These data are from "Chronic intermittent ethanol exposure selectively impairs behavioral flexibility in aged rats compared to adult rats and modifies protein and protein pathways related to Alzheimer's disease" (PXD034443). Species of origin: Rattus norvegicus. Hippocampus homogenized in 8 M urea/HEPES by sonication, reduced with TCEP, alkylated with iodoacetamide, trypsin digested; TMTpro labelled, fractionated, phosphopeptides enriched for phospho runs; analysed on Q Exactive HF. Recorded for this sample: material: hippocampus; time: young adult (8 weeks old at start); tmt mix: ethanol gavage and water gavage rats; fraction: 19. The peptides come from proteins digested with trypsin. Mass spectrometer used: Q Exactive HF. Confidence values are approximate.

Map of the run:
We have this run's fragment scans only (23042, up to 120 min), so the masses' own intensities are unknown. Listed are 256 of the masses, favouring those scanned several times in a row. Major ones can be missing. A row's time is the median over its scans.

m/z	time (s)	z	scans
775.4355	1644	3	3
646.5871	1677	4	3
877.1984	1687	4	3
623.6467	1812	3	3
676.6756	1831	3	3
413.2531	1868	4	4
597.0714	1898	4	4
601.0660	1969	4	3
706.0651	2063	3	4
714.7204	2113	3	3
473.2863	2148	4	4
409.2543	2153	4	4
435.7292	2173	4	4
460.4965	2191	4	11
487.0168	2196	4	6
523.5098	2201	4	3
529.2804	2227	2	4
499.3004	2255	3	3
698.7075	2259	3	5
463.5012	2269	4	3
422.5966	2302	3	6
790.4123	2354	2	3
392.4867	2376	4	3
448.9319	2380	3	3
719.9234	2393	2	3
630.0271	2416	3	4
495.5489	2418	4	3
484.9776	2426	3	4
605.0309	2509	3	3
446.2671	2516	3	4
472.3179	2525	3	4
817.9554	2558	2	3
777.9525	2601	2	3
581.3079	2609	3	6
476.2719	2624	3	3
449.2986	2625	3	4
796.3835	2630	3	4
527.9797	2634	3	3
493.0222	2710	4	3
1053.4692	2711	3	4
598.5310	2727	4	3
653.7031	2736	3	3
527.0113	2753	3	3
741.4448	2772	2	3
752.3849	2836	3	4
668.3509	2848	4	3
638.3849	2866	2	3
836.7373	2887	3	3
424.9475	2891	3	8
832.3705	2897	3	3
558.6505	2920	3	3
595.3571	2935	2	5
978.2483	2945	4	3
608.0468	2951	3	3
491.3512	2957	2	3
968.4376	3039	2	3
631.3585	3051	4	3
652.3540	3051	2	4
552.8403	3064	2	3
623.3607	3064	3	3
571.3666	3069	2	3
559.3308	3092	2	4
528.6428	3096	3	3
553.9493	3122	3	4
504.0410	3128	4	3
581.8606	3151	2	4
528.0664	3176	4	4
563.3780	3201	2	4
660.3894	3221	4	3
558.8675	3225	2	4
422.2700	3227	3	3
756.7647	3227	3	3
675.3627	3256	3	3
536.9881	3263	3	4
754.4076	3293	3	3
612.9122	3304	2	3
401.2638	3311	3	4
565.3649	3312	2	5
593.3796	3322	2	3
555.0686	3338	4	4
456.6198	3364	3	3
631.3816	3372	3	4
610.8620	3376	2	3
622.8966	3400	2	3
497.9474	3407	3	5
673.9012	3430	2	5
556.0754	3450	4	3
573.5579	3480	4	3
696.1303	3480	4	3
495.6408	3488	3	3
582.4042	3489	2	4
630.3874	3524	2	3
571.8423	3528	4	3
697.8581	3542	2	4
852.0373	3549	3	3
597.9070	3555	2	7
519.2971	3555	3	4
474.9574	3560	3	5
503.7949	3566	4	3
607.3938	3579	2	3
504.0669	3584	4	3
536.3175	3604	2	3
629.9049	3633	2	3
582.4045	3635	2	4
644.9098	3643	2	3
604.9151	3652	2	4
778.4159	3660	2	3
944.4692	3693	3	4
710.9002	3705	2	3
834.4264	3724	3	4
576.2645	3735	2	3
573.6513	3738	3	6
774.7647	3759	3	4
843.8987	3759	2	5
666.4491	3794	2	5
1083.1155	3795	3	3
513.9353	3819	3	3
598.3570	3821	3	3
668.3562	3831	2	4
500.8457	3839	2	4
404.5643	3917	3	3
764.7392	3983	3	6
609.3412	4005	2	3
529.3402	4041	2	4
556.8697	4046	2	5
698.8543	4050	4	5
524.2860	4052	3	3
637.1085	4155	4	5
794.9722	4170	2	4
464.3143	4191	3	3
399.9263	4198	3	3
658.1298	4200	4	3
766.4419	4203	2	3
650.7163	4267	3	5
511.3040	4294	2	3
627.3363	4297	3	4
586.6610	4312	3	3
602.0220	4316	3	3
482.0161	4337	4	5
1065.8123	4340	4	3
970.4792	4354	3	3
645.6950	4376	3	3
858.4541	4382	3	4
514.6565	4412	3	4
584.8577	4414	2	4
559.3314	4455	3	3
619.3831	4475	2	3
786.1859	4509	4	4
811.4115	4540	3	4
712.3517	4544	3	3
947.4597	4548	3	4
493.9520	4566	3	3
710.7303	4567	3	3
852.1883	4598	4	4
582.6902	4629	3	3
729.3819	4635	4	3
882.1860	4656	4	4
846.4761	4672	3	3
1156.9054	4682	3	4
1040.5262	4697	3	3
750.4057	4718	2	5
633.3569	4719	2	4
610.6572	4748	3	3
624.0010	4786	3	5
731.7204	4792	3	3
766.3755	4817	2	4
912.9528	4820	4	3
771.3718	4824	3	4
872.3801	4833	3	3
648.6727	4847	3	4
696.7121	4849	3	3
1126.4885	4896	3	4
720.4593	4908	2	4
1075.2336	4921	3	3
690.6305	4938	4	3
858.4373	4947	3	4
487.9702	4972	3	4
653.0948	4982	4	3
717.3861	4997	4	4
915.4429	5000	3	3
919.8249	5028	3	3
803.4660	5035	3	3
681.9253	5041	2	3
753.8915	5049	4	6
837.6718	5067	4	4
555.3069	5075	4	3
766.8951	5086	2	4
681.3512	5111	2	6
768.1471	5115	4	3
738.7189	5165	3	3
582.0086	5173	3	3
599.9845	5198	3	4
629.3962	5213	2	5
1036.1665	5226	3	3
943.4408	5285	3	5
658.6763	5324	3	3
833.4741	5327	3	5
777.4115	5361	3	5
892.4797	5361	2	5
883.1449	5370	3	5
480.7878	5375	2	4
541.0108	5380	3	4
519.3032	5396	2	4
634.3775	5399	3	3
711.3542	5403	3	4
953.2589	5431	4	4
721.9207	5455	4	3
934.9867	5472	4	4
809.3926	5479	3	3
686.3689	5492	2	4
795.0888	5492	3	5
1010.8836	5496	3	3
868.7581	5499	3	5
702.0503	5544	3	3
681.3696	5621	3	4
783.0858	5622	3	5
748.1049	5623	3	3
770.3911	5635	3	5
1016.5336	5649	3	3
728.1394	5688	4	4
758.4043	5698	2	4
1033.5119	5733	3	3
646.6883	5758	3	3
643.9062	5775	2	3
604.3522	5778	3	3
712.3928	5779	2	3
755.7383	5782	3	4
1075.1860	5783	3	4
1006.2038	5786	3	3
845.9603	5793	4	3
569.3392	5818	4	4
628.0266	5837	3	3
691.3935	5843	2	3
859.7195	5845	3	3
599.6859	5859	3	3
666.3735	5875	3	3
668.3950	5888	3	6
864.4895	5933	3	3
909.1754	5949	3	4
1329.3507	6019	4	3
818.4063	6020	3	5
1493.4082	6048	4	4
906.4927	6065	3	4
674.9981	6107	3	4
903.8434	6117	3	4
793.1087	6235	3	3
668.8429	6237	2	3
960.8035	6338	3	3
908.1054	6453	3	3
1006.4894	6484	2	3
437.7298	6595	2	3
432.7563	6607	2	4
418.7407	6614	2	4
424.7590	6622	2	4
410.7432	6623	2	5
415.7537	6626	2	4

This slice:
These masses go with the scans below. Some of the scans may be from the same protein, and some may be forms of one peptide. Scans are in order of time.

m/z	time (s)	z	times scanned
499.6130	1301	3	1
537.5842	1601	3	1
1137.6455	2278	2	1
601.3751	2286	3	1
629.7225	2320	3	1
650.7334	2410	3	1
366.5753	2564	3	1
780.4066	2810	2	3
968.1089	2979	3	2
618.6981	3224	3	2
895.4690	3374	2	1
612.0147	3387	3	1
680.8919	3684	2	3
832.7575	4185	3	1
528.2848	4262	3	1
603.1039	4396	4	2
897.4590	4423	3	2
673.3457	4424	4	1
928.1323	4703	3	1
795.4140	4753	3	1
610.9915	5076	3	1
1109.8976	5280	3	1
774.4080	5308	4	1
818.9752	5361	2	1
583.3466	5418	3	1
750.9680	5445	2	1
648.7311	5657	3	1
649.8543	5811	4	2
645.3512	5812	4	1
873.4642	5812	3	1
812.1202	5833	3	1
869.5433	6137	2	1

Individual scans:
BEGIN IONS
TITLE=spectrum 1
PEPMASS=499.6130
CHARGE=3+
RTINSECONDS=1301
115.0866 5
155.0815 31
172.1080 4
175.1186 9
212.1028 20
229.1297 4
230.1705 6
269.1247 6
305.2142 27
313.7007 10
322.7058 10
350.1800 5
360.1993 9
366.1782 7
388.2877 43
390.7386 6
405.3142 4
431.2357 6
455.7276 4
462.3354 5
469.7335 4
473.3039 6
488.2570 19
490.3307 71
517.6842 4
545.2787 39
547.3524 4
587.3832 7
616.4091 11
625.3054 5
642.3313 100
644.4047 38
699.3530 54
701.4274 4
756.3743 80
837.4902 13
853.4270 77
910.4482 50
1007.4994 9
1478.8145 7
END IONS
Call: [TMTpro]-KGPGPGGPGGAGGAR
How sure: 98%
Source protein: Neurogranin (Nrgn, Q04940)
Fragment annotation: 175.12 y1 | 360.20 y4 | 431.24 y5 | 488.26 y6 | 545.28 y7 | 642.33 y8 | 699.35 y9 | 350.18 y9++ | 756.37 y10 | 853.43 y11 | 910.45 y12 | 455.73 y12++ | 1007.50 y13 | 490.33 b2 | 587.38 b3 | 644.40 b4 | 322.71 b4++ | 229.13 y2-NH3 | 625.31 y8-NH3 | 473.30 b2-NH3 | 313.70 b4-H2O++ | 390.74 b6-H2O++ | 837.49 b7-H2O | 405.31 a1 | 462.34 a2 | 616.41 a4 | 155.08 internal GP | 212.10 internal GPG | 269.12 internal GPGG | 366.18 internal PGPGG | 305.21 tag ion

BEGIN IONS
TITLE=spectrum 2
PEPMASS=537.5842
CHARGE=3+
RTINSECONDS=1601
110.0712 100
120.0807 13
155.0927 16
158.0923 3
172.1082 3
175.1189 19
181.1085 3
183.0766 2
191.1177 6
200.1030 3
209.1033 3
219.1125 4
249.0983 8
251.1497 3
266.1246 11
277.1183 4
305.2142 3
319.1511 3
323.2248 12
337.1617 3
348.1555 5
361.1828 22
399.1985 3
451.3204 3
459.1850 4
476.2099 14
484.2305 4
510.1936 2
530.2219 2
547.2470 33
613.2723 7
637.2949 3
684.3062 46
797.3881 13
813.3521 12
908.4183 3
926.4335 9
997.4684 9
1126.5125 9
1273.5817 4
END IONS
Call: unidentified

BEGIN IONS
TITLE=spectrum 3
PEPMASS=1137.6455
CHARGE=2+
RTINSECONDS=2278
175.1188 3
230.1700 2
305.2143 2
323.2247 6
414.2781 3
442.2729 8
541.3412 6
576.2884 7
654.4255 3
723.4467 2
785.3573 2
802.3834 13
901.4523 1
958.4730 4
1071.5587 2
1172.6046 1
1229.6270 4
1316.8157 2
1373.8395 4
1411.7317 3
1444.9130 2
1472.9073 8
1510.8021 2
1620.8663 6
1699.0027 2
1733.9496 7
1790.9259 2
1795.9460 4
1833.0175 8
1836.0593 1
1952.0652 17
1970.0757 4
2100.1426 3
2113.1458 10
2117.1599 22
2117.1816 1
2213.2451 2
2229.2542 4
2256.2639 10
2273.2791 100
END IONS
Call: [TMTpro]-HVLEARQDLC[Carbamidomethyl]LHPLIR
How sure: 70%
Source protein: Fucose kinase (Fcsk, A0ABK0LNN2), if the peptide is right
Fragment annotation: 175.12 y1 | 1620.87 y13 | 1733.95 y14 | 1833.02 y15 | 442.27 b1 | 541.34 b2 | 654.43 b3 | 1970.08 b14-NH3 | 414.28 a1 | 305.21 tag ion

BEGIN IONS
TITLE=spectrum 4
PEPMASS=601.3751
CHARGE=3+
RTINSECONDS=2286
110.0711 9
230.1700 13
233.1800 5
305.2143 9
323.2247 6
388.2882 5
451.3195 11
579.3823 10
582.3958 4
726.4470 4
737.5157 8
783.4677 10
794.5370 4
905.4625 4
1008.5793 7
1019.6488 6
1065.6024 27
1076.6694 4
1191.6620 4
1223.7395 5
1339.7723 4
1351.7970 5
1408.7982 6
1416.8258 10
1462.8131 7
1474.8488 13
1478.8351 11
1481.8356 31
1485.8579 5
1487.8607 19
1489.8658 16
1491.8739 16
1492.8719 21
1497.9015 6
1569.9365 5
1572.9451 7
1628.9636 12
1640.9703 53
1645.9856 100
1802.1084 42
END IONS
Call: [TMTpro]-K[TMTpro]GPQGFQK[TMTpro]
How sure: 99%
Source protein: Cation-independent mannose-6-phosphate receptor (Igf2r, G3V824)
Fragment annotation: 451.32 y1 | 579.38 y2 | 726.45 y3 | 783.47 y4 | 1008.58 y6 | 1065.60 y7 | 737.52 b1 | 794.54 b2 | 1019.65 b4 | 1076.67 b5 | 1223.74 b6 | 1351.80 b7 | 1802.11 precursor | 305.21 tag ion

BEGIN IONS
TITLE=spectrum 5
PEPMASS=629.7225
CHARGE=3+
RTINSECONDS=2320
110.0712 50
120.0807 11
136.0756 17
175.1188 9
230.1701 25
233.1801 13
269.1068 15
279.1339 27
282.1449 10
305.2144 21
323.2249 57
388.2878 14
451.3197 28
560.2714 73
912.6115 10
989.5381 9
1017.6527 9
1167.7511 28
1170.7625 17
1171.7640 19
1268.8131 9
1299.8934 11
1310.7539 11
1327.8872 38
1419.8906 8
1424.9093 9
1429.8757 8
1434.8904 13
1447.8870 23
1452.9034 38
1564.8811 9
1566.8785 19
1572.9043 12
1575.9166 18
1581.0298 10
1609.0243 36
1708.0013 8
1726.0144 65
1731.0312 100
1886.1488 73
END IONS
Call: not identified

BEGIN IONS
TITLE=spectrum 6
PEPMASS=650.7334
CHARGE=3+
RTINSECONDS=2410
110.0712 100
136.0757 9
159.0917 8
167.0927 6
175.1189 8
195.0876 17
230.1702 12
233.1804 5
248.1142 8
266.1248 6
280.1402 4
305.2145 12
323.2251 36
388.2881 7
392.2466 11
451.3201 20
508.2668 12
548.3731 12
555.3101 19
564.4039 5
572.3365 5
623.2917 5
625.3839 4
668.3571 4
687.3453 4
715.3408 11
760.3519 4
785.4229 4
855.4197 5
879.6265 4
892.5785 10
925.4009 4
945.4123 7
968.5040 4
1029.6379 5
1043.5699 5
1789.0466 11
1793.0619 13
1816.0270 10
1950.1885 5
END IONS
Call: [TMTpro]-K[TMTpro]GIGPTYSSK[TMTpro]
How sure: 90%
Source protein: Adenylosuccinate synthetase (Adss1, A0A8I6G9X7)
Fragment annotation: 451.32 y1 | 625.38 y3 | 1043.57 y7 | 879.63 a3 | 1950.19 precursor | 136.08 imm Y | 305.21 tag ion

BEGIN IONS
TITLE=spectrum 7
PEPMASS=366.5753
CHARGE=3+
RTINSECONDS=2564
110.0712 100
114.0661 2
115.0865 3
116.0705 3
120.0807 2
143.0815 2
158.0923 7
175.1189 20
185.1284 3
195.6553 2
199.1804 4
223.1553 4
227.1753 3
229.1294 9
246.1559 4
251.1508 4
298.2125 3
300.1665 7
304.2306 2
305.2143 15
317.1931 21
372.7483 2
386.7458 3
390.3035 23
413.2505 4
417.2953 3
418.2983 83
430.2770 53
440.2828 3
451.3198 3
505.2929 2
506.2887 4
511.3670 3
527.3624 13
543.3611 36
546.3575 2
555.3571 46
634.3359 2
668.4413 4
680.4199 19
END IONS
Call: [TMTpro]-IHLLAAR
How sure: 99%
Source protein: Extended synaptotagmin-1 (Esyt1, Q9Z1X1)
Fragment annotation: 175.12 y1 | 246.16 y2 | 317.19 y3 | 430.28 y4 | 543.36 y5 | 680.42 y6 | 418.30 b1 | 555.36 b2 | 668.44 b3 | 158.09 y1-NH3 | 229.13 y2-NH3 | 300.17 y3-NH3 | 413.25 y4-NH3 | 390.30 a1 | 527.36 a2 | 115.09 internal AA-CO | 143.08 internal AA | 185.13 internal LA | 199.18 internal LL-CO | 223.16 internal HL-CO | 227.18 internal LL | 251.15 internal HL | 298.21 internal LLA | 110.07 imm H | 305.21 tag ion

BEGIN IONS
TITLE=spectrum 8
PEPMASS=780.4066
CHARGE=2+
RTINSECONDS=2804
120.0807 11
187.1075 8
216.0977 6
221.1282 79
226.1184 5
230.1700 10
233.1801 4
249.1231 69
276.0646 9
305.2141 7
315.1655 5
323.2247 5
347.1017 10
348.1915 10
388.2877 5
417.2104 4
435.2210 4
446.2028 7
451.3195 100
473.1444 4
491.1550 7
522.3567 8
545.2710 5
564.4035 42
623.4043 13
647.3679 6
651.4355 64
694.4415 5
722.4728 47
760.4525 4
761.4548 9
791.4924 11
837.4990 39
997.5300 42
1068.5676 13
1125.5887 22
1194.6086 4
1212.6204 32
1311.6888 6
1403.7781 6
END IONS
Call: TFVSGAC[Carbamidomethyl]DASIK[TMTpro]
How sure: 99%
Source protein: Guanine nucleotide-binding protein G(I)/G(S)/G(T) subunit beta-2 (Gnb2, P54313)
Fragment annotation: 451.32 y1 | 564.40 y2 | 651.44 y3 | 722.47 y4 | 837.50 y5 | 997.53 y6 | 1068.57 y7 | 1125.59 y8 | 1212.62 y9 | 1311.69 y10 | 249.12 b2 | 348.19 b3 | 435.22 b4 | 1194.61 y9-H2O | 417.21 b4-H2O | 545.27 b6-H2O | 221.13 a2 | 187.11 internal VS | 216.10 internal SGA | 276.06 internal C[Carbamidomethyl]D | 315.17 internal VSGA | 347.10 internal AC[Carbamidomethyl]D | 120.08 imm F | 305.21 tag ion

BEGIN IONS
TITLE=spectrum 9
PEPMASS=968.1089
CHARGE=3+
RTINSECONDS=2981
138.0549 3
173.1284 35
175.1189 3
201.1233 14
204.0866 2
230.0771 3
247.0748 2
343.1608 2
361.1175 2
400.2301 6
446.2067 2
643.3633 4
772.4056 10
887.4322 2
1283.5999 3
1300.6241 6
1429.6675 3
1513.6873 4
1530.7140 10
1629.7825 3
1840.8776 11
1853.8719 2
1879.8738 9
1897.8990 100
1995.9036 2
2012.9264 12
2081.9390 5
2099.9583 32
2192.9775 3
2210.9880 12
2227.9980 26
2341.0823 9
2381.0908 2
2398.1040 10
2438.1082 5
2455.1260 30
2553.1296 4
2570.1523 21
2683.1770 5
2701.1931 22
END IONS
Call: TVMDGGLESDGPNVTENGLEDESRPQR
How sure: 99%
Source protein: FMR1 autosomal homolog 2 (Fxr2, A0A8J8YNR6)
Fragment annotation: 175.12 y1 | 400.23 y3 | 643.36 y5 | 772.41 y6 | 887.43 y7 | 1300.62 y11 | 1429.67 y12 | 1530.71 y13 | 1629.78 y14 | 1840.88 y16 | 1897.90 y17 | 2012.93 y18 | 2099.96 y19 | 201.12 b2 | 1283.60 y11-NH3 | 1513.69 y13-NH3 | 1879.87 y17-H2O | 1995.90 y18-NH3 | 2081.94 y19-H2O | 2210.99 y20-H2O | 2381.09 y22-H2O | 2438.11 y23-H2O | 2553.13 y24-H2O | 173.13 a2 | 230.08 internal DGG | 247.07 internal MD | 343.16 internal DGGL | 361.12 internal MDGG

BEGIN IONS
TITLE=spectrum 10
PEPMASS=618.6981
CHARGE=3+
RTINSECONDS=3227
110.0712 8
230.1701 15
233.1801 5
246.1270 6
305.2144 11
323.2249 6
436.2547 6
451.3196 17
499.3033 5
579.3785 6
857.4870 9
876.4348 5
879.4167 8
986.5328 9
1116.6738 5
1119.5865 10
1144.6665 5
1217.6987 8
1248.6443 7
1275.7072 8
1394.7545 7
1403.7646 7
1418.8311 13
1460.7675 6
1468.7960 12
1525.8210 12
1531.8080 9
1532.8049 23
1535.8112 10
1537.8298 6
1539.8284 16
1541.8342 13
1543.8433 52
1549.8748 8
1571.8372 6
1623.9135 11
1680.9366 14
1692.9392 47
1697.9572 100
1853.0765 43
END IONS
Call: [TMTpro]-MK[TMTpro]EFMQK[TMTpro]
How sure: 90%
Source protein: Calretinin (Calb2, P47728)
Fragment annotation: 451.32 y1 | 579.38 y2 | 857.49 y4 | 986.53 y5 | 1418.83 y6 | 436.25 b1 | 499.30 b3++ | 1144.67 b4 | 1275.71 b5 | 1403.76 b6 | 1116.67 a4 | 305.21 tag ion

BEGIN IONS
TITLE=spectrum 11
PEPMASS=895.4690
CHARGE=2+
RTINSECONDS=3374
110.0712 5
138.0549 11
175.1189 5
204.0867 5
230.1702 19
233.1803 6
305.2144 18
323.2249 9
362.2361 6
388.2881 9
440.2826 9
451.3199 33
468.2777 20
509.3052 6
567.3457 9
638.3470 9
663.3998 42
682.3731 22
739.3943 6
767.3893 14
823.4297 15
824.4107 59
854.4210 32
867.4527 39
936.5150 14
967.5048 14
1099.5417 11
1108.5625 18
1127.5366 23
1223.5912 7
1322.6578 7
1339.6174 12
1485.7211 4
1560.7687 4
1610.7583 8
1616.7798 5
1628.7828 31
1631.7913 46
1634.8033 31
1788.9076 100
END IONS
Call: [TMTpro]-YVDGDLC[Carbamidomethyl]PDK[TMTpro]
How sure: 99%
Source protein: Cation-independent mannose-6-phosphate receptor (Igf2r, G3V824)
Fragment annotation: 451.32 y1 | 663.40 y3 | 823.43 y4 | 936.52 y5 | 1108.56 y7 | 1223.59 y8 | 1322.66 y9 | 468.28 b1 | 567.35 b2 | 682.37 b3 | 739.39 b4 | 854.42 b5 | 967.50 b6 | 1127.54 b7 | 1339.62 b9 | 440.28 a1 | 1099.54 a7 | 305.21 tag ion

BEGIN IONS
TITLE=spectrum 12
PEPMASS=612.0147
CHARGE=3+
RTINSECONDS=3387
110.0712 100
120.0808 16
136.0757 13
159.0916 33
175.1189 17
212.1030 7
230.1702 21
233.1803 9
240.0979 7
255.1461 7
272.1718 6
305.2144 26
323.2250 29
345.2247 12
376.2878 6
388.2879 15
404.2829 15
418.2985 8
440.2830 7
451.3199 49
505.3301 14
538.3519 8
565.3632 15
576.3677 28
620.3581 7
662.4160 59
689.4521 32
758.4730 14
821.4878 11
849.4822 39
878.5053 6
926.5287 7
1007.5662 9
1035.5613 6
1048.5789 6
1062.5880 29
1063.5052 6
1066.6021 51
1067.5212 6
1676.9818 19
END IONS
Call: [TMTpro]-VTALC[Carbamidomethyl]WHPNK[TMTpro]
How sure: 99%
Source protein: Gem-associated protein 5 (Gemin5, D3ZGD0)
Fragment annotation: 451.32 y1 | 565.36 y2 | 662.42 y3 | 404.28 b1 | 505.33 b2 | 576.37 b3 | 689.45 b4 | 849.48 b5 | 1035.56 b6 | 376.29 a1 | 821.49 a5 | 1007.57 a6 | 212.10 internal PN | 110.07 imm H | 159.09 imm W | 305.21 tag ion

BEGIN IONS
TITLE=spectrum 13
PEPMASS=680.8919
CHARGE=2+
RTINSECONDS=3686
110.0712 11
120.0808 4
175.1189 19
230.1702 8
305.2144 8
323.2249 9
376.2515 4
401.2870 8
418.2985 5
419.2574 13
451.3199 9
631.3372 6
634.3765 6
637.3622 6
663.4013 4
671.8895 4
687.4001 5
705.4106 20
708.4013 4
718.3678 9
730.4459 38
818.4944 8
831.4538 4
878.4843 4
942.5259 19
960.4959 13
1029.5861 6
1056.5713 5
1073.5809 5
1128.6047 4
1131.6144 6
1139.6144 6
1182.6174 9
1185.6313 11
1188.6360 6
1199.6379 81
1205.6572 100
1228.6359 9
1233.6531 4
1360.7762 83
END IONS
Call: [TMTpro]-NPDSLELIR
How sure: 99%
Source protein: Argininosuccinate lyase (Asl, P20673)
Fragment annotation: 175.12 y1 | 401.29 y3 | 730.45 y6 | 942.53 y8 | 419.26 b1 | 631.34 b3 | 718.37 b4 | 831.45 b5 | 960.50 b6 | 1073.58 b7 | 671.89 precursor-H2O++ | 1360.78 precursor | 305.21 tag ion

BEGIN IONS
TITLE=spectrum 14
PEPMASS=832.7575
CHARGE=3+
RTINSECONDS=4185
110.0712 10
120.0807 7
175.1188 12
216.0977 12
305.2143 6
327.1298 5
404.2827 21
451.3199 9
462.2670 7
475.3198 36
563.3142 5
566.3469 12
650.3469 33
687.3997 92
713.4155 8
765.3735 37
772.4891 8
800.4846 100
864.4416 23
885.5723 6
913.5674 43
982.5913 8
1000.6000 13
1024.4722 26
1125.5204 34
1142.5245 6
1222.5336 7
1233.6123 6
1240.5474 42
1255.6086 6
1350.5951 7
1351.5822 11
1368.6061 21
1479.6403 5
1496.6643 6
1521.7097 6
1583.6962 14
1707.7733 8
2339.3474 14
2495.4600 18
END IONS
Call: [TMTpro]-VAPDLISQQDTC[Carbamidomethyl]VDSTSSLR
How sure: 99%
Source protein: Caspase activity and apoptosis inhibitor 1 (Caap1, G3V6Y7)
Fragment annotation: 175.12 y1 | 462.27 y4 | 563.31 y5 | 650.35 y6 | 765.37 y7 | 864.44 y8 | 1024.47 y9 | 1125.52 y10 | 1240.55 y11 | 1368.61 y12 | 1496.66 y13 | 1583.70 y14 | 404.28 b1 | 475.32 b2 | 687.40 b4 | 800.48 b5 | 913.57 b6 | 1000.60 b7 | 1222.53 y11-H2O | 1350.60 y12-H2O | 1351.58 y12-NH3 | 1479.64 y13-NH3 | 982.59 b7-H2O | 772.49 a5 | 885.57 a6 | 216.10 internal SQ | 305.21 tag ion

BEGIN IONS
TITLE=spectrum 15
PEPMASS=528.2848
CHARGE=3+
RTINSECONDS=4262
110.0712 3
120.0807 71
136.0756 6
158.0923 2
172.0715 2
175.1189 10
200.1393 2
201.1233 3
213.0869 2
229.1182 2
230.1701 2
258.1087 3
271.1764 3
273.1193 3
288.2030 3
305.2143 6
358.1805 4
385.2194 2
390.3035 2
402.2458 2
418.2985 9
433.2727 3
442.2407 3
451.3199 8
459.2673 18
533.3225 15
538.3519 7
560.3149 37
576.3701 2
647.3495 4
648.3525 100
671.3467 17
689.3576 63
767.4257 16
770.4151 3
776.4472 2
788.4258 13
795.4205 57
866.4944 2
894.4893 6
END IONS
Call: [TMTpro]-LDDFVETGNIR
How sure: 99%
Source protein: Lysosome membrane protein 2 (Scarb2, P27615)
Fragment annotation: 175.12 y1 | 288.20 y2 | 402.25 y3 | 459.27 y4 | 560.31 y5 | 689.36 y6 | 788.43 y7 | 418.30 b1 | 533.32 b2 | 648.35 b3 | 795.42 b4 | 894.49 b5 | 158.09 y1-NH3 | 271.18 y2-NH3 | 385.22 y3-NH3 | 442.24 y4-NH3 | 671.35 y6-H2O | 770.42 y7-H2O | 390.30 a1 | 767.43 a4 | 866.49 a5 | 172.07 internal GN | 201.12 internal VE-CO | 229.12 internal VE | 273.12 internal TGN | 120.08 imm F | 305.21 tag ion

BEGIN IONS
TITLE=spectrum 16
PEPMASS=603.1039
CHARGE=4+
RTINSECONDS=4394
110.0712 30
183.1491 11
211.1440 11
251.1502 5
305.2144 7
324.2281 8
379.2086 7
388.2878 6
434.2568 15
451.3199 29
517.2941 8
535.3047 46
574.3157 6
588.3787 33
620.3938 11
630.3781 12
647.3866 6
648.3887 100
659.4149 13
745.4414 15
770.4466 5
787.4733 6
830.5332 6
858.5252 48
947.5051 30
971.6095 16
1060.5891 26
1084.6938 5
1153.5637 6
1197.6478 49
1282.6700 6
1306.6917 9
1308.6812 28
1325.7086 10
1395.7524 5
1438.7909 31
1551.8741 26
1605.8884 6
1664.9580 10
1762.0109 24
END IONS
Call: [TMTpro]-ETLPLLLQHLC[Carbamidomethyl]QAHK[TMTpro]
How sure: 99%
Source protein: MMS19 nucleotide excision repair protein (Mms19, M0R6T4)
Fragment annotation: 451.32 y1 | 588.38 y2 | 659.41 y3 | 787.47 y4 | 947.51 y5 | 1060.59 y6 | 1197.65 y7 | 1325.71 y8 | 1438.79 y9 | 1551.87 y10 | 1664.96 y11 | 1762.01 y12 | 434.26 b1 | 535.30 b2 | 648.39 b3 | 745.44 b4 | 858.53 b5 | 971.61 b6 | 1084.69 b7 | 770.45 y4-NH3 | 1308.68 y8-NH3 | 517.29 b2-H2O | 630.38 b3-H2O | 1605.89 b11-NH3 | 620.39 a3 | 830.53 a5 | 183.15 internal LP-CO | 211.14 internal LP | 251.15 internal HL | 324.23 internal LPL | 379.21 internal LQH | 110.07 imm H | 305.21 tag ion

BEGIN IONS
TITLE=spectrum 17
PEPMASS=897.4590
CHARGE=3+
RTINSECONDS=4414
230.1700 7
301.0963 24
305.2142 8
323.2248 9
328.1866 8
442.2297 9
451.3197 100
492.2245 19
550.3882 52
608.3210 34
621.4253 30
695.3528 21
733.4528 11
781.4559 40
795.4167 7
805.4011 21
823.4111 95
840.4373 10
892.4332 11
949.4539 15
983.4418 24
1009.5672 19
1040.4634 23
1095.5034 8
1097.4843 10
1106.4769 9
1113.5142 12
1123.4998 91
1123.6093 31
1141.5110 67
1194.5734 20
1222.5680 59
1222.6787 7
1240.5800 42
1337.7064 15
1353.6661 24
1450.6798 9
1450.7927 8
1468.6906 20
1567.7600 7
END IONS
Call: [TMTpro]-STDSQC[Carbamidomethyl]GTVIDVNIDC[Carbamidomethyl]AVK[TMTpro]
How sure: 99%
Source protein: (E3-independent) E2 ubiquitin-conjugating enzyme (Ube2o, A0A8I6A0W6)
Fragment annotation: 451.32 y1 | 550.39 y2 | 621.43 y3 | 781.46 y4 | 1009.57 y6 | 1123.61 y7 | 1222.68 y8 | 1337.71 y9 | 1450.79 y10 | 608.32 b3 | 695.35 b4 | 823.41 b5 | 983.44 b6 | 1040.46 b7 | 1141.51 b8 | 1240.58 b9 | 1353.67 b10 | 1468.69 b11 | 1567.76 b12 | 805.40 b5-H2O | 1123.50 b8-H2O | 1222.57 b9-H2O | 1450.68 b11-H2O | 795.42 a5 | 1113.51 a8 | 328.19 internal VID | 442.23 internal IDVN | 305.21 tag ion

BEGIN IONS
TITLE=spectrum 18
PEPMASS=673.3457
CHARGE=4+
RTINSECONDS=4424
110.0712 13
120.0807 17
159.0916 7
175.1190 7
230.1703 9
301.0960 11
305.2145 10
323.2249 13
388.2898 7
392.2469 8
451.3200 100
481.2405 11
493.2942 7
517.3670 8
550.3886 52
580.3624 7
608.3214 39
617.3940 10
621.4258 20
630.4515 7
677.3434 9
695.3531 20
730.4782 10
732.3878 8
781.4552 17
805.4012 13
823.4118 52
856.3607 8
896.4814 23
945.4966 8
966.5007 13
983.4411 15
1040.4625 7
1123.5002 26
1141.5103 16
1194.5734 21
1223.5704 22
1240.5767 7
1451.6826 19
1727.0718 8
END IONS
Same neutral mass as scan 17, at another charge and at about the same time. Recurring here: that scan's b6, b7, b8, b9, y1, y2, y3 and y4.
Call: [TMTpro]-STDSQC[Carbamidomethyl]GTVIDVNIDC[Carbamidomethyl]AVK[TMTpro]
How sure: 99%
Source protein: (E3-independent) E2 ubiquitin-conjugating enzyme (Ube2o, A0A8I6A0W6)
Fragment annotation: 451.32 y1 | 550.39 y2 | 621.43 y3 | 781.46 y4 | 896.48 y5 | 392.25 b1 | 493.29 b2 | 608.32 b3 | 695.35 b4 | 823.41 b5 | 983.44 b6 | 1040.46 b7 | 1141.51 b8 | 1240.58 b9 | 677.34 b4-H2O | 805.40 b5-H2O | 1123.50 b8-H2O | 305.21 tag ion

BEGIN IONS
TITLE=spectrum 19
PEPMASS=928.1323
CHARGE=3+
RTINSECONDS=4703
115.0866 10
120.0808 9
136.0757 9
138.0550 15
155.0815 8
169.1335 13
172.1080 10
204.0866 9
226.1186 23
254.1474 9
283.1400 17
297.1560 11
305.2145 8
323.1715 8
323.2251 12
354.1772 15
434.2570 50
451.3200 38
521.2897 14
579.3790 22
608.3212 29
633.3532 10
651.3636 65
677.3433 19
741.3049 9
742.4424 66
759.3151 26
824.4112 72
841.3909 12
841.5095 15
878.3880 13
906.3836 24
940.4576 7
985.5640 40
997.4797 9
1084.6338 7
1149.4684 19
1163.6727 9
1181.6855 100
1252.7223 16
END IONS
Call: [TMTpro]-ESSC[Trioxidation]FQDVGPQAPVGSVYQK[TMTpro]
How sure: 90%
Source protein: Drebrin-like protein (Dbnl, Q9JHL4)
Fragment annotation: 451.32 y1 | 579.38 y2 | 742.44 y3 | 841.51 y4 | 985.56 y6 | 1084.63 y7 | 1181.69 y8 | 1252.72 y9 | 434.26 b1 | 521.29 b2 | 608.32 b3 | 759.32 b4 | 906.38 b5 | 1149.47 b7 | 1163.67 y8-H2O | 741.30 b4-H2O | 878.39 a5 | 155.08 internal GP | 226.12 internal PQ | 283.14 internal GPQ | 297.16 internal PQA | 354.18 internal GPQA | 120.08 imm F | 136.08 imm Y | 305.21 tag ion

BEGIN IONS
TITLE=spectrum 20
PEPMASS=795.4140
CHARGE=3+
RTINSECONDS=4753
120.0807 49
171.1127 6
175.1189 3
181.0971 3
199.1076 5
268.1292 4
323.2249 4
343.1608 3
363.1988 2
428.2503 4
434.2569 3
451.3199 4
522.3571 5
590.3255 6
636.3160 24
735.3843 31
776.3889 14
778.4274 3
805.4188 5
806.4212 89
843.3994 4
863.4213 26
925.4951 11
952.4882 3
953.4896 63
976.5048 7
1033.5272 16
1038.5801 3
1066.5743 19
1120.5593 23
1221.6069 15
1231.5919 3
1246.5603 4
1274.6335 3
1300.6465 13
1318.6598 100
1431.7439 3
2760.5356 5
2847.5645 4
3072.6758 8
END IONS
Call: [TMTpro]-ESDVAFIPTSGLSGENLTSR
How sure: 99%
Source protein: HBS1-like protein (Hbs1l, Q6AXM7)
Fragment annotation: 175.12 y1 | 363.20 y3 | 590.33 y5 | 776.39 y7 | 863.42 y8 | 976.50 y9 | 1033.53 y10 | 1120.56 y11 | 1221.61 y12 | 1318.66 y13 | 1431.74 y14 | 434.26 b1 | 636.32 b3 | 735.38 b4 | 806.42 b5 | 953.49 b6 | 1066.57 b7 | 1300.65 y13-H2O | 778.43 a5 | 925.50 a6 | 1038.58 a7 | 171.11 internal VA | 181.10 internal PT-H2O | 199.11 internal PT | 343.16 internal PTSG | 120.08 imm F

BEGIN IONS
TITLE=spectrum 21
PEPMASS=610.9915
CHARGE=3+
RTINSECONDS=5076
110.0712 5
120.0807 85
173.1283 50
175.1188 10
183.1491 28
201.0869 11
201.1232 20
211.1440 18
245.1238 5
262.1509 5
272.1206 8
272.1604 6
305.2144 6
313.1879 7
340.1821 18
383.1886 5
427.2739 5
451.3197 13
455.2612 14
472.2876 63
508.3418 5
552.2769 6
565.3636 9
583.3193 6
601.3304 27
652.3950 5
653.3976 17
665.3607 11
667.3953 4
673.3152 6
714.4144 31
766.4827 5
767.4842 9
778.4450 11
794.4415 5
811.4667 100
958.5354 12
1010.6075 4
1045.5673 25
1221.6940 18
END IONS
Call: SLAEANSLSFPLEPLSR
How sure: 99%
Source protein: Cyclin Y (Ccny, A0A8I5ZU57)
Fragment annotation: 175.12 y1 | 262.15 y2 | 472.29 y4 | 601.33 y5 | 714.41 y6 | 811.47 y7 | 958.54 y8 | 1045.57 y9 | 201.12 b2 | 272.16 b3 | 673.32 b7 | 245.12 y2-NH3 | 455.26 y4-NH3 | 583.32 y5-H2O | 794.44 y7-NH3 | 383.19 b4-H2O | 173.13 a2 | 183.15 internal PL-CO | 201.09 internal AE | 211.14 internal PL | 120.08 imm F

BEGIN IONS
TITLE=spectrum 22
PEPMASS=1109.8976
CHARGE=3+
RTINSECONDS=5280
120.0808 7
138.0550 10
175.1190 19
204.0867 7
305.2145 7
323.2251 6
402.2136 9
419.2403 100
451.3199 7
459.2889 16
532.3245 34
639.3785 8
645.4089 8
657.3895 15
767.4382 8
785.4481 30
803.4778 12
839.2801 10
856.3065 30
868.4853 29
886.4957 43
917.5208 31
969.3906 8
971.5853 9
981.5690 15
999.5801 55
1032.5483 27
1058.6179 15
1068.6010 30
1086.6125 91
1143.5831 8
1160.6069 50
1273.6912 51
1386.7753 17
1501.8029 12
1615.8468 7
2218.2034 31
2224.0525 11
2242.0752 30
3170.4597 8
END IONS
Call: [TMTpro]-PGPTQTLSPN[Deamidated]GENNNDIIQDNGTIIPFR
How sure: 50%
Could also be: [TMTpro]-PGPTQTLSPNGENN[Deamidated]NDIIQDNGTIIPFR 20%; [TMTpro]-PGPTQTLSPNGEN[Deamidated]NNDIIQDNGTIIPFR 15%
Localization is not certain.
Source protein: Microtubule-associated protein RP/EB family member 2 (Mapre2, Q3B8Q0)
Fragment annotation for the first candidate: 175.12 y1 | 419.24 y3 | 532.32 y4 | 645.41 y5 | 803.48 y7 | 917.52 y8 | 1032.55 y9 | 1160.61 y10 | 1273.69 y11 | 1386.78 y12 | 1501.80 y13 | 1615.85 y14 | 2242.08 y20 | 459.29 b2 | 657.39 b4 | 785.45 b5 | 886.50 b6 | 999.58 b7 | 1086.61 b8 | 402.21 y3-NH3 | 1143.58 y10-NH3 | 2224.05 y20-H2O | 639.38 b4-H2O | 767.44 b5-H2O | 868.49 b6-H2O | 981.57 b7-H2O | 1068.60 b8-H2O | 971.59 a7 | 1058.62 a8 | 120.08 imm F | 305.21 tag ion

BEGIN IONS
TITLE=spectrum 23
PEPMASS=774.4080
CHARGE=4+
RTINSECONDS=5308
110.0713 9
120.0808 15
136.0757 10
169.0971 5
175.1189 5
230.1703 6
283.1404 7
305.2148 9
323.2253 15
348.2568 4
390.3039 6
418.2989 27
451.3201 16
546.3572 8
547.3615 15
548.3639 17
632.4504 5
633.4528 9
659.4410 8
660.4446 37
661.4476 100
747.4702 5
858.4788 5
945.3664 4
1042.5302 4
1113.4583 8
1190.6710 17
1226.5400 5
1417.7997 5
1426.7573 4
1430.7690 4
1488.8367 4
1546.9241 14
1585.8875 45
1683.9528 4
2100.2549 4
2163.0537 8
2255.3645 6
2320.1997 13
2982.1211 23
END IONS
Call: unidentified

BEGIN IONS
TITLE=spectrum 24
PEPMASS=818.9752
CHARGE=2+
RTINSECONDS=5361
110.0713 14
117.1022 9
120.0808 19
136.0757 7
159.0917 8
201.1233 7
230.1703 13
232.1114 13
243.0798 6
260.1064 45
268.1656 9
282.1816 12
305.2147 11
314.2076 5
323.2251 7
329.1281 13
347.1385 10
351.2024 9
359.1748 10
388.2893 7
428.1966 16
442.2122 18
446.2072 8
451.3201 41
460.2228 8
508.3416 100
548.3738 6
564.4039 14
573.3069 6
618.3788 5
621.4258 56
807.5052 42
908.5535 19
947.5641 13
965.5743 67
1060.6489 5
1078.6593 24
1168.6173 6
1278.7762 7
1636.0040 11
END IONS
Call: VC[Carbamidomethyl]VSLLGTWIGK[TMTpro]
How sure: 99%
Source protein: (E3-independent) E2 ubiquitin-conjugating enzyme (Ube2o, A0A8I6A0W6)
Fragment annotation: 451.32 y1 | 508.34 y2 | 621.43 y3 | 807.51 y4 | 908.55 y5 | 965.57 y6 | 1078.66 y7 | 1278.78 y9 | 260.11 b2 | 359.17 b3 | 446.21 b4 | 947.56 y6-H2O | 1060.65 y7-H2O | 428.20 b4-H2O | 1168.62 b11-H2O | 232.11 a2 | 201.12 internal SL | 314.21 internal SLL | 329.13 internal C[Carbamidomethyl]VS-H2O | 347.14 internal C[Carbamidomethyl]VS | 460.22 internal C[Carbamidomethyl]VSL | 159.09 imm W | 305.21 tag ion

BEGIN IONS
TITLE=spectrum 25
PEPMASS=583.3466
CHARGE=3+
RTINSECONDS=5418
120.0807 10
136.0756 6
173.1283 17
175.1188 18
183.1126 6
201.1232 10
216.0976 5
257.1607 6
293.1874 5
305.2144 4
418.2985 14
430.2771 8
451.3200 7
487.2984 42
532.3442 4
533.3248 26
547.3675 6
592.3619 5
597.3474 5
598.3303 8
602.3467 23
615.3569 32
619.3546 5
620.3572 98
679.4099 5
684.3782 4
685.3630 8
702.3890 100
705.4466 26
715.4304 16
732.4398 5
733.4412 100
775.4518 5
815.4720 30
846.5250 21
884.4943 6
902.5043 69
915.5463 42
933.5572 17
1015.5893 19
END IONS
Call: [TMTpro]-LDSILSLSQGGVVR
How sure: 99%
Source protein: Syntabulin (Sybu, A0A8I6A508)
Fragment annotation: 175.12 y1 | 430.28 y4 | 487.30 y5 | 615.36 y6 | 702.39 y7 | 815.47 y8 | 902.50 y9 | 1015.59 y10 | 418.30 b1 | 533.32 b2 | 620.36 b3 | 733.44 b4 | 846.53 b5 | 933.56 b6 | 257.16 y2-NH3 | 598.33 y6-NH3 | 684.38 y7-H2O | 685.36 y7-NH3 | 884.49 y9-H2O | 602.35 b3-H2O | 715.43 b4-H2O | 915.55 b6-H2O | 592.36 a3 | 705.45 a4 | 173.13 internal SI-CO | 183.11 internal SI-H2O | 201.12 internal SI | 216.10 internal SQ | 305.21 tag ion

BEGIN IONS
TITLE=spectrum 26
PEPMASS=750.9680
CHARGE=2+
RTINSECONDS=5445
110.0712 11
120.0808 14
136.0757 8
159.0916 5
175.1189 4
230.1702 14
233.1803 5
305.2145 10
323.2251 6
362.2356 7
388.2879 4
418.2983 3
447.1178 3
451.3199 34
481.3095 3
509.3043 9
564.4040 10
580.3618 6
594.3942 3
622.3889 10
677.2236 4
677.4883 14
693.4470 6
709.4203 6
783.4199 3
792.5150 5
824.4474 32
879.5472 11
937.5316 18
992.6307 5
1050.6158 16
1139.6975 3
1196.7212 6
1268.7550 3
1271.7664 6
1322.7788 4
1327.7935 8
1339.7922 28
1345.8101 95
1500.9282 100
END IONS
Call: [TMTpro]-GFLSDLLK[TMTpro]
How sure: 99%
Source protein: Calretinin (Calb2, P47728)
Fragment annotation: 451.32 y1 | 564.40 y2 | 677.49 y3 | 792.52 y4 | 879.55 y5 | 992.63 y6 | 1139.70 y7 | 362.24 b1 | 509.30 b2 | 622.39 b3 | 709.42 b4 | 824.45 b5 | 937.53 b6 | 1050.62 b7 | 481.31 a2 | 594.39 a3 | 1500.93 precursor | 120.08 imm F | 305.21 tag ion

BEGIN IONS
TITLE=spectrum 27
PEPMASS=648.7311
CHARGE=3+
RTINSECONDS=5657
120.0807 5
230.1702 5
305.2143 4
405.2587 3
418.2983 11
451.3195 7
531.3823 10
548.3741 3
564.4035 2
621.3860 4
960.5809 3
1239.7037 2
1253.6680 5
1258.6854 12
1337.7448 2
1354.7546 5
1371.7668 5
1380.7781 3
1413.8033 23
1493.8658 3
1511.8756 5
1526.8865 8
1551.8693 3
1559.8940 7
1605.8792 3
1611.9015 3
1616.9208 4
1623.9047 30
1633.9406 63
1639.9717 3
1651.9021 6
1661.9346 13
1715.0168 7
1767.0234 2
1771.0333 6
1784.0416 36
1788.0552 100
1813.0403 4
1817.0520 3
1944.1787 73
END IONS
Call: [TMTpro]-LLPVQENFLLK[TMTpro] + a sodium ion in place of a proton (+21.982 Da) (site open)
How sure: 30%
Source protein: Calretinin (Calb2, P47728) (or a close relative), if the peptide is right
Fragment annotation: 451.32 y1 | 564.40 y2 | 1413.80 y9 | 1526.89 y10 | 418.30 b1 | 531.38 b2 | 1380.78 b9 | 1493.87 b10 | 1944.18 precursor | 120.08 imm F | 305.21 tag ion

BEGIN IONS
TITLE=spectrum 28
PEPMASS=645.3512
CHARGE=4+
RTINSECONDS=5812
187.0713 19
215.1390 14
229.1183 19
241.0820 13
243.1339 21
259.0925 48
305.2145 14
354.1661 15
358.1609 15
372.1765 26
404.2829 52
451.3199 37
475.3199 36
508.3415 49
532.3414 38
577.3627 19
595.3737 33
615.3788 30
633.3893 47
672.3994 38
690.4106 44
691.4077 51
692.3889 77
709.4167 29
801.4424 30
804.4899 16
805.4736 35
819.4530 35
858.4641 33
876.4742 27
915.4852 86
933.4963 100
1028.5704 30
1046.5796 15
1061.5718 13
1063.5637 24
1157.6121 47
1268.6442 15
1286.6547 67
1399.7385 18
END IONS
Call: [TMTpro]-VAGTGEGGLE[Dehydrated]ELVEELNSGK[TMTpro]
How sure: 80%
Could also be: [TMTpro]-VAGTGEGGLEE[Dehydrated]LVEELNSGK[TMTpro] 5%
Localization is not certain.
Source protein: Drebrin-like protein (Dbnl, Q9JHL4)
Fragment annotation for the first candidate: 451.32 y1 | 508.34 y2 | 595.37 y3 | 709.42 y4 | 404.28 b1 | 475.32 b2 | 532.34 b3 | 633.39 b4 | 690.41 b5 | 819.45 b6 | 876.47 b7 | 933.50 b8 | 1046.58 b9 | 1157.61 b10 | 1286.65 b11 | 1399.74 b12 | 577.36 y3-H2O | 691.41 y4-H2O | 692.39 y4-NH3 | 804.49 y5-H2O | 805.47 y5-NH3 | 1063.56 y7-NH3 | 615.38 b4-H2O | 672.40 b5-H2O | 801.44 b6-H2O | 858.46 b7-H2O | 915.49 b8-H2O | 1028.57 b9-H2O | 1268.64 b11-H2O | 187.07 internal GE | 215.14 internal EL-CO | 229.12 internal VE | 241.08 internal E[Dehydrated]E | 243.13 internal EL | 259.09 internal EE | 354.17 internal LE[Dehydrated]E | 358.16 internal VEE | 372.18 internal EEL | 305.21 tag ion

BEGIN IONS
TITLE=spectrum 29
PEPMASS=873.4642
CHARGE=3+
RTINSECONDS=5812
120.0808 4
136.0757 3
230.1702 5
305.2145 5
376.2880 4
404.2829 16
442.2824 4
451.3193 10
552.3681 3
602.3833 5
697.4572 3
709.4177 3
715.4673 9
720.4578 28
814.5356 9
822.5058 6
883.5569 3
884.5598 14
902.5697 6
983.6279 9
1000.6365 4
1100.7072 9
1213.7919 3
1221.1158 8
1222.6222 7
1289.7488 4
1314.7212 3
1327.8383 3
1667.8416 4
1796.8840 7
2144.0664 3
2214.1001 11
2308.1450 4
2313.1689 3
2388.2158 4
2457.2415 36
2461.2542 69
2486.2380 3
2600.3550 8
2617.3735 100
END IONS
Call: [TMTpro]-VAGTGEGGLEELVEELNSGK[TMTpro] with a sodium ion in place of a proton (+21.982 Da); the site is not settled
How sure: 40%
Source protein: Drebrin-like protein (Dbnl, Q9JHL4), if the peptide is right
Fragment annotation: 451.32 y1 | 709.42 y4 | 822.51 y5 | 2144.07 y18 | 404.28 b1 | 1667.84 b14 | 1796.88 b15 | 376.29 a1 | 305.21 tag ion

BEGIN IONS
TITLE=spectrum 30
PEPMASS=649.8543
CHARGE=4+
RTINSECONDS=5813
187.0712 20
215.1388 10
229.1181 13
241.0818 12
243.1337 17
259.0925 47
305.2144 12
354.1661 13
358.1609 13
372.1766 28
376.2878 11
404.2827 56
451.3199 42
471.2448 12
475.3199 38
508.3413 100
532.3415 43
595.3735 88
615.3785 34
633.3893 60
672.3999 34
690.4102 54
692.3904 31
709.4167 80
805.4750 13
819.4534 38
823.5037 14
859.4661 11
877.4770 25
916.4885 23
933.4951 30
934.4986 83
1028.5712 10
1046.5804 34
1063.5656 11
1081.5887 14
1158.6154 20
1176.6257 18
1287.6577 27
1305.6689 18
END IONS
Call: [TMTpro]-VAGTGEGGLEELVEELNSGK[TMTpro]
How sure: 99%
Source protein: Drebrin-like protein (Dbnl, Q9JHL4)
Fragment annotation: 451.32 y1 | 508.34 y2 | 595.37 y3 | 709.42 y4 | 404.28 b1 | 475.32 b2 | 532.34 b3 | 633.39 b4 | 690.41 b5 | 819.45 b6 | 933.50 b8 | 1046.58 b9 | 692.39 y4-NH3 | 805.48 y5-NH3 | 1063.57 y7-NH3 | 615.38 b4-H2O | 672.40 b5-H2O | 1028.57 b9-H2O | 376.29 a1 | 187.07 internal GE | 215.14 internal LE-CO | 229.12 internal VE | 241.08 internal EE-H2O | 243.13 internal LE | 259.09 internal EE | 354.17 internal LEE-H2O | 358.16 internal VEE | 372.18 internal LEE | 471.24 internal EELV | 305.21 tag ion

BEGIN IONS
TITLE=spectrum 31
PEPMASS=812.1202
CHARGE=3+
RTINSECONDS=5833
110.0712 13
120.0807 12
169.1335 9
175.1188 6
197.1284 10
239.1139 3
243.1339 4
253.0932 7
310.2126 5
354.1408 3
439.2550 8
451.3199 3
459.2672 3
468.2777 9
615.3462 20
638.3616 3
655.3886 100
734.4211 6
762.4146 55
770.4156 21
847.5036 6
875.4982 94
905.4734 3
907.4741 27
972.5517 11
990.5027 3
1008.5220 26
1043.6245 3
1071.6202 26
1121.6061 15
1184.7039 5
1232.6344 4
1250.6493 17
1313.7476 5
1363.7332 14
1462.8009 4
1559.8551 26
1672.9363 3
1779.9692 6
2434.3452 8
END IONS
Call: [TMTpro]-YFFLPVIELTHDPVANVR
How sure: 99%
Source protein: Protein phosphatase 4, regulatory subunit 4 (Ppp4r4, A0A8I6ADF5)
Fragment annotation: 175.12 y1 | 459.27 y4 | 655.39 y6 | 770.42 y7 | 907.47 y8 | 1008.52 y9 | 1121.61 y10 | 1250.65 y11 | 1363.73 y12 | 1462.80 y13 | 1559.86 y14 | 1672.94 y15 | 468.28 b1 | 615.35 b2 | 762.41 b3 | 875.50 b4 | 972.55 b5 | 1071.62 b6 | 1184.70 b7 | 1313.75 b8 | 1779.97 b12 | 638.36 y6-NH3 | 990.50 y9-H2O | 1232.63 y11-H2O | 734.42 a3 | 847.50 a4 | 1043.62 a6 | 2434.35 precursor | 169.13 internal PV-CO | 197.13 internal PV | 239.11 internal TH | 243.13 internal IE | 253.09 internal HD | 310.21 internal LPV | 354.14 internal THD | 439.26 internal PVIE | 110.07 imm H | 120.08 imm F

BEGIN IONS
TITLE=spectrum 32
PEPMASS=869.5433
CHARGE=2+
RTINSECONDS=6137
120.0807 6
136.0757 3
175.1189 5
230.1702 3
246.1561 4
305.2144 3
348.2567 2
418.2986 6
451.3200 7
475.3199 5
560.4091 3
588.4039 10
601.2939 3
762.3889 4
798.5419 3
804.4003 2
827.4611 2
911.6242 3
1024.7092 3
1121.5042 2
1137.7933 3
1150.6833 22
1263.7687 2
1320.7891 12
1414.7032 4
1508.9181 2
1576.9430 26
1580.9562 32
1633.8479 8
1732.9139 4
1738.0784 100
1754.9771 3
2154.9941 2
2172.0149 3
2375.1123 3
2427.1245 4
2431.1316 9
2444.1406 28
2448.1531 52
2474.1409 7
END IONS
Call: [TMTpro]-LGLPLLLLPEEAR
How sure: 99%
Source protein: tRNA-splicing endonuclease subunit Sen34 (Tsen34, A0ABK0L8H2)
Fragment annotation: 175.12 y1 | 246.16 y2 | 601.29 y5 | 827.46 y7 | 1150.68 y10 | 1263.77 y11 | 1320.79 y12 | 418.30 b1 | 475.32 b2 | 588.40 b3 | 798.54 b5 | 911.62 b6 | 1024.71 b7 | 1137.79 b8 | 560.41 a3 | 1738.08 precursor | 305.21 tag ion

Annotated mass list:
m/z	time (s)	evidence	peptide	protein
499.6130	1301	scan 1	[TMTpro]-KGPGPGGPGGAGGAR	Nrgn
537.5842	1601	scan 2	no label	-
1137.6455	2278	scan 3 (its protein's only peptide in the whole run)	[TMTpro]-HVLEARQDLC[Carbamidomethyl]LHPLIR (uncertain)	Fcsk, if the peptide is right (rests on one peptide)
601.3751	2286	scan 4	[TMTpro]-K[TMTpro]GPQGFQK[TMTpro]	Igf2r
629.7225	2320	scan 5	no label	-
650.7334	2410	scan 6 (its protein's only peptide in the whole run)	[TMTpro]-K[TMTpro]GIGPTYSSK[TMTpro]	Adss1 (rests on one peptide)
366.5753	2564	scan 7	[TMTpro]-IHLLAAR	Esyt1
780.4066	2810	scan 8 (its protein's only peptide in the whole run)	TFVSGAC[Carbamidomethyl]DASIK[TMTpro]	Gnb2 (rests on one peptide)
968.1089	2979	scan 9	TVMDGGLESDGPNVTENGLEDESRPQR	Fxr2
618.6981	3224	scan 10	[TMTpro]-MK[TMTpro]EFMQK[TMTpro]	Calb2
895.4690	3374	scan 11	[TMTpro]-YVDGDLC[Carbamidomethyl]PDK[TMTpro]	Igf2r
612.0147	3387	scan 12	[TMTpro]-VTALC[Carbamidomethyl]WHPNK[TMTpro]	Gemin5
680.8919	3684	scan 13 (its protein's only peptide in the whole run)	[TMTpro]-NPDSLELIR	Asl (rests on one peptide)
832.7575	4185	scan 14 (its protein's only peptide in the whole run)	[TMTpro]-VAPDLISQQDTC[Carbamidomethyl]VDSTSSLR	Caap1 (rests on one peptide)
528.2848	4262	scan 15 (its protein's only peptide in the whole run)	[TMTpro]-LDDFVETGNIR	Scarb2 (rests on one peptide)
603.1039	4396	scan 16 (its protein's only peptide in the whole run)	[TMTpro]-ETLPLLLQHLC[Carbamidomethyl]QAHK[TMTpro]	Mms19 (rests on one peptide)
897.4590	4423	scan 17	[TMTpro]-STDSQC[Carbamidomethyl]GTVIDVNIDC[Carbamidomethyl]AVK[TMTpro]	Ube2o
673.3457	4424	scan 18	[TMTpro]-STDSQC[Carbamidomethyl]GTVIDVNIDC[Carbamidomethyl]AVK[TMTpro]	Ube2o
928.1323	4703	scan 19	[TMTpro]-ESSC[Trioxidation]FQDVGPQAPVGSVYQK[TMTpro]	Dbnl
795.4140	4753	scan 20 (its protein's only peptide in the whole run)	[TMTpro]-ESDVAFIPTSGLSGENLTSR	Hbs1l (rests on one peptide)
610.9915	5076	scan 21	SLAEANSLSFPLEPLSR	Ccny
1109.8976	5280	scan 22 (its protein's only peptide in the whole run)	[TMTpro]-PGPTQTLSPN[Deamidated]GENNNDIIQDNGTIIPFR (site uncertain)	Mapre2 (rests on one peptide)
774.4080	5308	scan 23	no label	-
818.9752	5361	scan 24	VC[Carbamidomethyl]VSLLGTWIGK[TMTpro]	Ube2o
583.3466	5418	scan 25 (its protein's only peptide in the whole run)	[TMTpro]-LDSILSLSQGGVVR	Sybu (rests on one peptide)
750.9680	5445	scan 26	[TMTpro]-GFLSDLLK[TMTpro]	Calb2
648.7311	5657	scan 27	[TMTpro]-LLPVQENFLLK[TMTpro] with a sodium ion in place of a proton (+21.982 Da) (unlocalised) (only a guess)	Calb2 (or a close relative), if the peptide is right
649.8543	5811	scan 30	[TMTpro]-VAGTGEGGLEELVEELNSGK[TMTpro]	Dbnl
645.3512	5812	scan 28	[TMTpro]-VAGTGEGGLE[Dehydrated]ELVEELNSGK[TMTpro] (site uncertain)	Dbnl
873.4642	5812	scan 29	[TMTpro]-VAGTGEGGLEELVEELNSGK[TMTpro] and a sodium ion in place of a proton (+21.982 Da), position not fixed by the fragments (only a guess)	Dbnl, if the peptide is right
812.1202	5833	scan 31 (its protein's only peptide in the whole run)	[TMTpro]-YFFLPVIELTHDPVANVR	Ppp4r4 (rests on one peptide)
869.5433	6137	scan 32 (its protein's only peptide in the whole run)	[TMTpro]-LGLPLLLLPEEAR	Tsen34 (rests on one peptide)

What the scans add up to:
- Scans 4 and 11: 2 peptides of Cation-independent mannose-6-phosphate receptor (Igf2r, G3V824). These scans cover residues 1277-1284 and 1446-1455 of its 2481 residues.
- Scans 10 and 26: 2 peptides of Calretinin (Calb2, P47728). These scans cover residues 68-74 and 134-141 of its 271 residues. Scan 27 may belong here too.
- Scans 17, 18 and 24: 2 peptides of (E3-independent) E2 ubiquitin-conjugating enzyme (Ube2o, A0A8I6A0W6). These scans cover residues 156-174 and 1039-1050 of its 1291 residues.
- Scans 19, 28 and 30: 2 peptides of Drebrin-like protein (Dbnl, Q9JHL4). These scans cover residues 42-61 and 145-164 of its 436 residues. Scan 29 may belong here too.